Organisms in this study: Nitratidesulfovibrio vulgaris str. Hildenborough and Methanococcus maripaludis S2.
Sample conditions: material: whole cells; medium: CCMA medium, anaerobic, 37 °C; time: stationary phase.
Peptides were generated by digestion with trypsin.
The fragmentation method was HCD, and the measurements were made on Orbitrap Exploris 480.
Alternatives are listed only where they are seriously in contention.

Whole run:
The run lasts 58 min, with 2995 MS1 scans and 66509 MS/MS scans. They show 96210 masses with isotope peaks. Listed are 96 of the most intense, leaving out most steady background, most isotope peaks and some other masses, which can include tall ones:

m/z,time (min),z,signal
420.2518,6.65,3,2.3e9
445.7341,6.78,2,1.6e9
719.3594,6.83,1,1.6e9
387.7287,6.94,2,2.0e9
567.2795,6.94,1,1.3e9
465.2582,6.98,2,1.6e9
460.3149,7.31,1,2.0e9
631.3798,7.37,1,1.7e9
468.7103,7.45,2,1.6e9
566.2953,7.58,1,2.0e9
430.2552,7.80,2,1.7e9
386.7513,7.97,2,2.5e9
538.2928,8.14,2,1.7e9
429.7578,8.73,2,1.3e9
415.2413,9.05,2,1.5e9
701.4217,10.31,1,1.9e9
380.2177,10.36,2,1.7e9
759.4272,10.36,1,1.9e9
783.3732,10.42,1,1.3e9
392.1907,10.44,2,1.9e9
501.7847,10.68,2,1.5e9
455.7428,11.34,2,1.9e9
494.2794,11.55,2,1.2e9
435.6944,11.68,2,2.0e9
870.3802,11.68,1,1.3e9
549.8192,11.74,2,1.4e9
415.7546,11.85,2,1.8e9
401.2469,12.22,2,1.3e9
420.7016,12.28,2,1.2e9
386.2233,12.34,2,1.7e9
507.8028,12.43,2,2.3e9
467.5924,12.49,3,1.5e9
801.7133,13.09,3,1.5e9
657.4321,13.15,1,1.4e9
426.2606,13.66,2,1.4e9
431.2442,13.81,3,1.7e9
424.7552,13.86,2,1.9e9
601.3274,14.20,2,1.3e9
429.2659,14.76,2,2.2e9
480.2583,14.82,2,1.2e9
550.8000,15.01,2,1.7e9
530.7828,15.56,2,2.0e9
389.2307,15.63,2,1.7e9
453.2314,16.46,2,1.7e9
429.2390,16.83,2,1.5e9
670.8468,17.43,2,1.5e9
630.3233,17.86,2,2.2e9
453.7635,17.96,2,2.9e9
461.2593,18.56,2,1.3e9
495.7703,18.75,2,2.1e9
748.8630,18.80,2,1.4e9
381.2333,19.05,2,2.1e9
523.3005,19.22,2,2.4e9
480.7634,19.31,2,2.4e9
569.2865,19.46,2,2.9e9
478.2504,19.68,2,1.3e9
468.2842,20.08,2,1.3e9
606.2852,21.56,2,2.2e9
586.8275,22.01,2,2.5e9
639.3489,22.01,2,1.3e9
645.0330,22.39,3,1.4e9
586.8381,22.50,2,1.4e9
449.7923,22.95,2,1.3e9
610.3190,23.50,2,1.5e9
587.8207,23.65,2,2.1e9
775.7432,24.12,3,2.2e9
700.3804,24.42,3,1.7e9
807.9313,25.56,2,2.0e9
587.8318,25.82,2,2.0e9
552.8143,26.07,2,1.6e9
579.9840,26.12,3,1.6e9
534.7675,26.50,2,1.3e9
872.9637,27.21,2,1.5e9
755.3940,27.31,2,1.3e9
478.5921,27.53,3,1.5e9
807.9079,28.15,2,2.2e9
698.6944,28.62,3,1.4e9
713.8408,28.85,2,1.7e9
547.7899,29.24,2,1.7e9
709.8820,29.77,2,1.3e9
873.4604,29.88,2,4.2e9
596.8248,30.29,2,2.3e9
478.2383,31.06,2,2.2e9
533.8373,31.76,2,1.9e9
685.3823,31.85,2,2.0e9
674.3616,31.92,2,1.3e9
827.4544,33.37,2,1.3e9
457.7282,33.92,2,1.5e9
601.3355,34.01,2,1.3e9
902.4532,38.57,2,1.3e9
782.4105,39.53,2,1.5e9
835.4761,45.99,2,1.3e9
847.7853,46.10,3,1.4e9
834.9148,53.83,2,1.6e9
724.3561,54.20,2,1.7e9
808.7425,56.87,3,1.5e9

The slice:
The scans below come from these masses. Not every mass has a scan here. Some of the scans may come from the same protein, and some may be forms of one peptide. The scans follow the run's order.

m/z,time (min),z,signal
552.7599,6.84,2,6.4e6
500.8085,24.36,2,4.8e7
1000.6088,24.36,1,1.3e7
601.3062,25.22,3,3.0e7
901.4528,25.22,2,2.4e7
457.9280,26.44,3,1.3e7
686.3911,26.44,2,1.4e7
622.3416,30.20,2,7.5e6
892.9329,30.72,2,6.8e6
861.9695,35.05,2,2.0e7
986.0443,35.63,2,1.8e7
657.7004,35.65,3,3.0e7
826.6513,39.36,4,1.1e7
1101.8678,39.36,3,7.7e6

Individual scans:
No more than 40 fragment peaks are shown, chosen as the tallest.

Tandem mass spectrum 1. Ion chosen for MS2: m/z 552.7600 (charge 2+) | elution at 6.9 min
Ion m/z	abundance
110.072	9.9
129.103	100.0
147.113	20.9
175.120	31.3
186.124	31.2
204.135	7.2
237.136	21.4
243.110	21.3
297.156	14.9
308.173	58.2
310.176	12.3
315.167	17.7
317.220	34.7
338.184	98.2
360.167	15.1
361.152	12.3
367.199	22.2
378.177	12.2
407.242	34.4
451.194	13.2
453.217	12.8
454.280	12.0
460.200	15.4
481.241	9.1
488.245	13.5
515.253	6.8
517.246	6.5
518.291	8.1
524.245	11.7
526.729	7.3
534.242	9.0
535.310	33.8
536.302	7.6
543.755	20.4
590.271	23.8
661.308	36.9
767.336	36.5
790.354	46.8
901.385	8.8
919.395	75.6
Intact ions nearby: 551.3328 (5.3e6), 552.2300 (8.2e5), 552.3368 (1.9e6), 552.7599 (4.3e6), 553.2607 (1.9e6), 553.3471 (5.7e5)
Proposed peptide: GKEEAHDYR
Posterior probability: 99%
Lower-ranked matches: nothing close
Peak identities:
imm(H): 110.072
y1: 175.120
b2: 186.124
b3-H2O: 297.156
b3: 315.167
y2: 338.184
y7-H2O++: 451.194
y7++: 460.200
b5: 515.253
y8++: 524.245
prec-H2O++: 543.755
y4: 590.271
y5: 661.308
b7: 767.336
y6: 790.354
y7-H2O: 901.385
y7: 919.395

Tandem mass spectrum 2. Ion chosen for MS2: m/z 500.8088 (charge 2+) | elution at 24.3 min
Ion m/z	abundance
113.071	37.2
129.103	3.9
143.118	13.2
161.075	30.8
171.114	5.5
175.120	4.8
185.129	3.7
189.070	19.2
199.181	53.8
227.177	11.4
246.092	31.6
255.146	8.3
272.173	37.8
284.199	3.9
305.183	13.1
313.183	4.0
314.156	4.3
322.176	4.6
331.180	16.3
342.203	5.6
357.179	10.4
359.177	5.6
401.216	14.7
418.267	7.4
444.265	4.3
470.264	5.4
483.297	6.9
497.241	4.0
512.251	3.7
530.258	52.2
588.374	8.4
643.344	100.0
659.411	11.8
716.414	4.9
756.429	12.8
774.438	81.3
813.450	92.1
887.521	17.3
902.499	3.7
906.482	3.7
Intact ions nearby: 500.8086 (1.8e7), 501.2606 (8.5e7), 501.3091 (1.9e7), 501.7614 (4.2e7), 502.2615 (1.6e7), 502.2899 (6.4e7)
Proposed peptide: IIDAGLISAK
Posterior probability: 99%
Lower-ranked matches: nothing close
Peak identities:
y1-H2O: 129.103
a2: 199.181
b2: 227.177
int. GLI: 284.199
y3: 305.183
b3: 342.203
int. IDAG: 357.179
y4: 418.267
y9++: 444.265
b5: 470.264
y6: 588.374
y7: 659.411
y8-H2O: 756.429
y8: 774.438
y9: 887.521
Probable co-eluting peptide: GMGLLEEPR, charge 2, m/z 501.26; its peaks: y1 175.120, b2 189.070, b3 246.092, y2 272.173, b4 359.177, y3 401.216, y4 530.258, y5 643.344, y7 813.450

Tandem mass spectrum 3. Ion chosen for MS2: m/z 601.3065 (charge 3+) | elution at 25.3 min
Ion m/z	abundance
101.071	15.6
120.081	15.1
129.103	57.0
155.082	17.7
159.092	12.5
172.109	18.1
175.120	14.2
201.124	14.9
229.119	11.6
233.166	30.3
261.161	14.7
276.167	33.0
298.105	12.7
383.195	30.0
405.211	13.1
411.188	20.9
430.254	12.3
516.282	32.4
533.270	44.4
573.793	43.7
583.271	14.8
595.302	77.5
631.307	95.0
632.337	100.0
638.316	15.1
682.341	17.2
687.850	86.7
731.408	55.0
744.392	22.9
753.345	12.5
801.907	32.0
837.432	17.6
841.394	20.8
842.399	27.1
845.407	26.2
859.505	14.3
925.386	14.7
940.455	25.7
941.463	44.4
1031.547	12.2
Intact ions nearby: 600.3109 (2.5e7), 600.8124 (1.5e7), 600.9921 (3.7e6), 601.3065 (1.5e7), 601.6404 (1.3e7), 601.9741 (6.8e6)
Proposed peptide: QADLLDDGDKVVQETR
Posterior probability: 99%
Lower-ranked matches: nothing close
Peak identities:
a1: 101.071
a2: 172.109
y1: 175.120
int. DL-CO: 201.124
int. DL: 229.119
y2: 276.167
b3-NH3: 298.105
y3: 405.211
b4-NH3: 411.188
y7++: 430.254
y9++: 516.282
y4: 533.270
y10++: 573.793
prec-H2O+++: 595.302
y11++: 631.307
y5: 632.337
b6-H2O: 638.316
y12++: 687.850
y6: 731.408
y13++: 744.392
b7-H2O: 753.345
y14++: 801.907
y15++: 837.432
y7: 859.505
b9-H2O: 925.386
y9: 1031.547

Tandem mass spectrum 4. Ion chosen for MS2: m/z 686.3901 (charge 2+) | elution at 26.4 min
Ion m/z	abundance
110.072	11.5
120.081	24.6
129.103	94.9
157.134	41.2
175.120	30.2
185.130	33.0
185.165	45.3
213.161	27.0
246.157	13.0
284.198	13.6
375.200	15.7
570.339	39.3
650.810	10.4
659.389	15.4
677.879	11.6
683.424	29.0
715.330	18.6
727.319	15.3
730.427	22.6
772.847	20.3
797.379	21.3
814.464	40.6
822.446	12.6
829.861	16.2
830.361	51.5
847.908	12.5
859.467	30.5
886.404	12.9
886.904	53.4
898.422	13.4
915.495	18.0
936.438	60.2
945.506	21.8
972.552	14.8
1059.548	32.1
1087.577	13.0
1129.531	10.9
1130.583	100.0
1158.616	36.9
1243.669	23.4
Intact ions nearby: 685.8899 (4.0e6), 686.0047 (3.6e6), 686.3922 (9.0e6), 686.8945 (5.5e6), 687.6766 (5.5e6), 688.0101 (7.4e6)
Proposed peptide: KIANMMLGPLQR
Posterior probability: 99%
Lower-ranked matches: nothing close
Peak identities:
y1: 175.120
y5: 570.339
prec-NH3++: 677.879
y6: 683.424
y7: 814.464
y8: 945.506
y9: 1059.548
y10: 1130.583
y11: 1243.669

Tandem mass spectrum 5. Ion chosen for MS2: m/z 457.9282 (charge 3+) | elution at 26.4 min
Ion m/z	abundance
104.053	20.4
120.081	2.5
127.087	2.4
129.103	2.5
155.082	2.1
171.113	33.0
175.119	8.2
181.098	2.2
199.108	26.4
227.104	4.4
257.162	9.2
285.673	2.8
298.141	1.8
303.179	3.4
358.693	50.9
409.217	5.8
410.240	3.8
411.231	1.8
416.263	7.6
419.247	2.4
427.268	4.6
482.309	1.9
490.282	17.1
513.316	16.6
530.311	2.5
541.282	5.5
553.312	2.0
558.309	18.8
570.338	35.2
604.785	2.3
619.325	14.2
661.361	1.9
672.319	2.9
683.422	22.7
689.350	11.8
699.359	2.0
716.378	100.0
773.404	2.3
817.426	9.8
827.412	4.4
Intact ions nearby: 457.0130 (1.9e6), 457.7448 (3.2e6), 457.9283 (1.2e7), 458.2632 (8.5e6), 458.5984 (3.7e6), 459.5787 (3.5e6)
Same neutral mass as scan 4, at another charge and at about the same time. The peaks in common include that scan's y1, y5 and y6.
Proposed peptide: KIANMMLGPLQR
Posterior probability: 99%
Lower-ranked matches: nothing close
Peak identities:
imm(M): 104.053
y1: 175.119
y4++: 257.162
y5++: 285.673
y2: 303.179
b4-NH3: 410.240
y3: 416.263
b4: 427.268
y4: 513.316
a5: 530.311
b5-NH3: 541.282
y5-NH3: 553.312
b5: 558.309
y5: 570.338
b6-NH3: 672.319
y6: 683.422
b6: 689.350

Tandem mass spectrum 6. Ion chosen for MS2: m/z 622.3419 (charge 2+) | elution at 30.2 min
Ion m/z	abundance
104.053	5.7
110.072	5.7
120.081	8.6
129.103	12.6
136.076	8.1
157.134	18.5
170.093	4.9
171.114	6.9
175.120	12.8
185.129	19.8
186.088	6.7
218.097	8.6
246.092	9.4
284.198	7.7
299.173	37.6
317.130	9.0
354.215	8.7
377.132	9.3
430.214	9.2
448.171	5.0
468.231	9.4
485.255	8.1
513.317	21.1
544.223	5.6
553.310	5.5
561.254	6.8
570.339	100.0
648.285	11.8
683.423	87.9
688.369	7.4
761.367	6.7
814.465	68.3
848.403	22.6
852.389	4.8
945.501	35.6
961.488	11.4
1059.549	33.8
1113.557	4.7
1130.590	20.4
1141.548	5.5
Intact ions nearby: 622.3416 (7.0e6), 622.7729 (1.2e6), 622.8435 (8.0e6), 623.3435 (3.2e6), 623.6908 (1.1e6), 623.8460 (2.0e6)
Compared with scan 5, the neutral mass is about 128.09 Da lighter. The peaks in common include scan 5's y1, y4, y5 and y6. Shifted by that mass: that scan's b4 to 299.173 (b3 here), b5 to 430.214 (b4 here), b6 to 561.254 (b5 here).
Proposed peptide: IANMMLGPLQR
Posterior probability: 99%
Lower-ranked matches: nothing close
Peak identities:
imm(M): 104.053
a2: 157.134
int. LG: 171.114
y1: 175.120
b2: 185.129
int. AN: 186.088
int. NM-CO: 218.097
int. NM: 246.092
b3: 299.173
int. ANM: 317.130
int. NMM: 377.132
b4: 430.214
int. ANMM: 448.171
y4: 513.317
b5-NH3: 544.223
y5-NH3: 553.310
b5: 561.254
y5: 570.339
y6: 683.423
y7: 814.465
y8: 945.501
y9: 1059.549
y10-NH3: 1113.557
y10: 1130.590

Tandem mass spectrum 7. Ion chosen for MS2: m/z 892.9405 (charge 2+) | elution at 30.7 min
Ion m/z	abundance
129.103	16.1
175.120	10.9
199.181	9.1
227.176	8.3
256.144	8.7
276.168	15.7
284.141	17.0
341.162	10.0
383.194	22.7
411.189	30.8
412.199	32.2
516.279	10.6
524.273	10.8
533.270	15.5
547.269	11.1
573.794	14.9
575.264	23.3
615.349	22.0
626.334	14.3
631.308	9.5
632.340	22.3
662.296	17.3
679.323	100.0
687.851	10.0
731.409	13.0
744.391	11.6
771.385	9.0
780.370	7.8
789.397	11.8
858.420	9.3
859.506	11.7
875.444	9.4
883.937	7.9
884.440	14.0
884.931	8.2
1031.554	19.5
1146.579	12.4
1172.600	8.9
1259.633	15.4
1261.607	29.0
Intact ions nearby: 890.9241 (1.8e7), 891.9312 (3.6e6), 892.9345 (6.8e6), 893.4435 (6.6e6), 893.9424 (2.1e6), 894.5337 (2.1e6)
Compared with scan 3, the neutral mass is about 17.03 Da lighter. Shared peaks include scan 3's y6, y7, y9, y9++, y10++, y11++, y12++ and y13++.
Proposed peptide: [Gln->pyro-Glu]-QADLLDDGDKVVQETR
Posterior probability: 99%
Lower-ranked matches: nothing close
Peak identities:
y1: 175.120
int. LL-CO: 199.181
int. LL: 227.176
y2: 276.168
a4: 383.194
b4: 411.189
y9++: 516.279
b5: 524.273
y4: 533.270
y10++: 573.794
y11++: 631.308
y5: 632.340
y12++: 687.851
y6: 731.409
y13++: 744.391
y7: 859.506
prec-H2O++: 883.937
prec-H2O++ iso1: 884.440
y9: 1031.554
y10: 1146.579
y11: 1261.607

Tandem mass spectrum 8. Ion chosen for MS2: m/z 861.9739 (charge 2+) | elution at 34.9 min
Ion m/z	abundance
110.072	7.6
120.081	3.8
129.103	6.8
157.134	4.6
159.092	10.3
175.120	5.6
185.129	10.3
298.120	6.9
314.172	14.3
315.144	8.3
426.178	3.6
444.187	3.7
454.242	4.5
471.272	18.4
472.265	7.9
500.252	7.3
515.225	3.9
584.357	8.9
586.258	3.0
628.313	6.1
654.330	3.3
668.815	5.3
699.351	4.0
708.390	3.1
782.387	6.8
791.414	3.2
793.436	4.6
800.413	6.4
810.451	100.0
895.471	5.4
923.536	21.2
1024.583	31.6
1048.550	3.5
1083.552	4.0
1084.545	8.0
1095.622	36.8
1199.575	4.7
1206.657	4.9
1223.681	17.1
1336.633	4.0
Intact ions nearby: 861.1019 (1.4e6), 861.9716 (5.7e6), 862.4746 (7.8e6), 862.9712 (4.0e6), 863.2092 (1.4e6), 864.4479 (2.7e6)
Proposed peptide: LAEWQATLPELPQAR
Posterior probability: 90%
Lower-ranked matches: nothing close
Peak identities:
a2: 157.134
imm(W): 159.092
y1: 175.120
b2: 185.129
b3: 314.172
int. EWQ-H2O: 426.178
int. EWQ: 444.187
y4-NH3: 454.242
y4: 471.272
b4: 500.252
int. AEWQ: 515.225
y5: 584.357
b5: 628.313
b6: 699.351
b7-H2O: 782.387
y7: 810.451
b8-H2O: 895.471
y8: 923.536
y9: 1024.583
y10: 1095.622
y11-NH3: 1206.657
y11: 1223.681

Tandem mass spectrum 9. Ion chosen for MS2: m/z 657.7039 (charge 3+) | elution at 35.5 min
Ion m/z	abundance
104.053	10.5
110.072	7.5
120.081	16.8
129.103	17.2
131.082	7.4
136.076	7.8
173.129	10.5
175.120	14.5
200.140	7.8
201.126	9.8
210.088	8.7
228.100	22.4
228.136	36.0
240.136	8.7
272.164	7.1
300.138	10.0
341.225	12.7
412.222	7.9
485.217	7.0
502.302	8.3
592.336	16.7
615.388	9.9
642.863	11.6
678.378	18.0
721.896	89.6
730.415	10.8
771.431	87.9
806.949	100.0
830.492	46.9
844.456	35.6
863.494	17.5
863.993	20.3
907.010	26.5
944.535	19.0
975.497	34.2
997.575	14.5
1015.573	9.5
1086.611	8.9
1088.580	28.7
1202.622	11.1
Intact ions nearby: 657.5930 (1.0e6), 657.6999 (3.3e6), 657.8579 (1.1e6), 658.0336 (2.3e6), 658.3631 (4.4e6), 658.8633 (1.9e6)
Proposed peptide: GTSLAVSAMRPEALAELVR
Posterior probability: 90%
Lower-ranked matches: nothing close
Peak identities:
imm(M): 104.053
a2: 131.082
int. SL-CO: 173.129
y1: 175.120
int. SL: 201.126
b3-H2O: 228.100
int. SLA: 272.164
b5-H2O: 412.222
y11++: 642.863
y12++: 678.378
y13++: 721.896
y14++: 771.431
y15++: 806.949
y16++: 863.494
y16++ iso1: 863.993
y17++: 907.010
y9: 997.575
Probable co-eluting peptide: MPAANPVAFLAGR, charge 2, m/z 657.86; its peaks: b3 300.138, b5 485.217, y8 830.492, y9 944.535, y10 1015.573, y11 1086.611

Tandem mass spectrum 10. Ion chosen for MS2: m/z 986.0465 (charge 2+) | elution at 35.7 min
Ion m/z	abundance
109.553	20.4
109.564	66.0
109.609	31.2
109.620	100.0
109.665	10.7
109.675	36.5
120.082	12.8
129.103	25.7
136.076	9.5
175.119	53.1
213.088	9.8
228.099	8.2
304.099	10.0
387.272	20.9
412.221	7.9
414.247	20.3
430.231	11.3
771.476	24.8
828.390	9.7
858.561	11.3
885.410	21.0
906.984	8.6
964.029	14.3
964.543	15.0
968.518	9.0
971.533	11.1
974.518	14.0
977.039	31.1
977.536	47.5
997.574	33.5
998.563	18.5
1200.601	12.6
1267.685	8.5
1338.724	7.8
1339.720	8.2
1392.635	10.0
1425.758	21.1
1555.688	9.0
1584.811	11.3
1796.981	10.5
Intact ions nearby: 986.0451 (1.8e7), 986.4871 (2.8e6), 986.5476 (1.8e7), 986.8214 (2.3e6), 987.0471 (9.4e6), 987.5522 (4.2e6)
Proposed peptide: GTSLAVSAMRPEALAELVR
Posterior probability: 90%
Lower-ranked matches: nothing close
Peak identities:
y1: 175.119
b3-H2O: 228.099
y3: 387.272
b5-H2O: 412.221
b5: 430.231
y7: 771.476
b10: 974.518
prec-H2O++: 977.039
prec-NH3++: 977.536
y9: 997.574
b12: 1200.601
y11-NH3: 1267.685
y12-NH3: 1338.724
y12-NH3 iso1: 1339.720
y13-NH3: 1425.758
b16: 1584.811
b18: 1796.981

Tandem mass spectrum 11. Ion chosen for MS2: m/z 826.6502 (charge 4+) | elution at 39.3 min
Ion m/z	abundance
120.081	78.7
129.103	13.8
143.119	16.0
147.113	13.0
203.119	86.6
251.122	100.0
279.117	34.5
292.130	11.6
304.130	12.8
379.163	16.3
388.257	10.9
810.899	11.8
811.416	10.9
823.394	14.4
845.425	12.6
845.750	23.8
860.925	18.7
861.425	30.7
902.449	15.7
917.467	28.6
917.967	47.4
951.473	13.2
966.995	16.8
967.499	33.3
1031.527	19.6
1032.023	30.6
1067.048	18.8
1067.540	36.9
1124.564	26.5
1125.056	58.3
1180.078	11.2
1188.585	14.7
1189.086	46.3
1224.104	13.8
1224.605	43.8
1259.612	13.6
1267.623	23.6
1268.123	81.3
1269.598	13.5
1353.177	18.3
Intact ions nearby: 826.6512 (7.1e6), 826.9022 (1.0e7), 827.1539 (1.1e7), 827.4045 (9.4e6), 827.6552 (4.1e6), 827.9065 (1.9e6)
Proposed peptide: FMSSFGLSAQDAEVLTAERDHAEFFEAAVK
Posterior probability: 90%
Lower-ranked matches: nothing close
Peak identities:
imm(F): 120.081
y1-H2O: 129.103
y1: 147.113
a2: 251.122
b2: 279.117
int. SFG: 292.130
int. SSFG: 379.163
y4: 388.257
y23+++: 845.425
y15++: 860.925
y15++ iso1: 861.425
y16++: 917.467
y16++ iso1: 917.967
y17++: 966.995
y17++ iso1: 967.499
y18++: 1031.527
y18++ iso1: 1032.023
y19++: 1067.048
y20++: 1124.564
y20++ iso1: 1125.056
y21-NH3++: 1180.078
y21++: 1188.585
y22++: 1224.104
y23++: 1267.623

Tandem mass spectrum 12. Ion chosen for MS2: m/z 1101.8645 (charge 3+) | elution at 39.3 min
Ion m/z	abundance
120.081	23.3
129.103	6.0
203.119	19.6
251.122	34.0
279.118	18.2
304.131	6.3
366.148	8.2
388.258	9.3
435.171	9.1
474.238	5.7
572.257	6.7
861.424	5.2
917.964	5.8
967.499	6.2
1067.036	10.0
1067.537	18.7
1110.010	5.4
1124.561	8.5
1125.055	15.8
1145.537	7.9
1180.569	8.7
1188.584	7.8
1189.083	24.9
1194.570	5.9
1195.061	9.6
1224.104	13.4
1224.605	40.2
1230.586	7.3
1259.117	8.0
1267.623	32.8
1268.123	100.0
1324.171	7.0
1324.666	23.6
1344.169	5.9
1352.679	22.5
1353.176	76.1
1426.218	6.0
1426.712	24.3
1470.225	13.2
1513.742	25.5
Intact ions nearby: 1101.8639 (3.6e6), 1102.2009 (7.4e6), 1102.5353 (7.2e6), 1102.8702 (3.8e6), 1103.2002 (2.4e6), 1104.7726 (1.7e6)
Same neutral mass as scan 11, at another charge and at about the same time. The peaks in common include scan 11's b2, y4, y19++, y20++, y21++, y22++ and y23++.
Proposed peptide: FMSSFGLSAQDAEVLTAERDHAEFFEAAVK
Posterior probability: 90%
Lower-ranked matches: nothing close
Peak identities:
imm(F): 120.081
y1-H2O: 129.103
a2: 251.122
b2: 279.118
b3: 366.148
y4: 388.258
b4-H2O: 435.171
y19++: 1067.036
y19++ iso1: 1067.537
y20++: 1124.561
y20++ iso1: 1125.055
y21++: 1188.584
y22++: 1224.104
y23-NH3++: 1259.117
y23++: 1267.623
y24++: 1324.171
y25-NH3++: 1344.169
y25++: 1352.679
y26++: 1426.218

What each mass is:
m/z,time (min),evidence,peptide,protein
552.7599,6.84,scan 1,GKEEAHDYR,gatB
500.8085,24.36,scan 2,IIDAGLISAK,gatB
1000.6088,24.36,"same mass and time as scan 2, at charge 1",IIDAGLISAK,gatB
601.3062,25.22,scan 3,QADLLDDGDKVVQETR,gatB
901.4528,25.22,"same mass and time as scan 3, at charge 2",QADLLDDGDKVVQETR,gatB
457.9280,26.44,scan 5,KIANMMLGPLQR,gatB
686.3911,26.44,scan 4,KIANMMLGPLQR,gatB
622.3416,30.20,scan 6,IANMMLGPLQR,gatB
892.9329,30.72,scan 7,[Gln->pyro-Glu]-QADLLDDGDKVVQETR,gatB
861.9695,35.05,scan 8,LAEWQATLPELPQAR,gatB
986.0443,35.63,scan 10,GTSLAVSAMRPEALAELVR,gatB
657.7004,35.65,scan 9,GTSLAVSAMRPEALAELVR,gatB
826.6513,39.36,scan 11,FMSSFGLSAQDAEVLTAERDHAEFFEAAVK,gatB
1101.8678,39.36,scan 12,FMSSFGLSAQDAEVLTAERDHAEFFEAAVK,gatB

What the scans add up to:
- Scans 1, 2, 3, 4, 5, 6, 7, 8, 9, 10, 11 and 12: 8 peptides of Aspartyl/glutamyl-tRNA(Asn/Gln) amidotransferase subunit B (gatB, Q72AV5, Nitratidesulfovibrio vulgaris). These scans cover residues 234-249, 263-271, 288-302, 306-335, 342-353 and 359-387 of its 476 residues.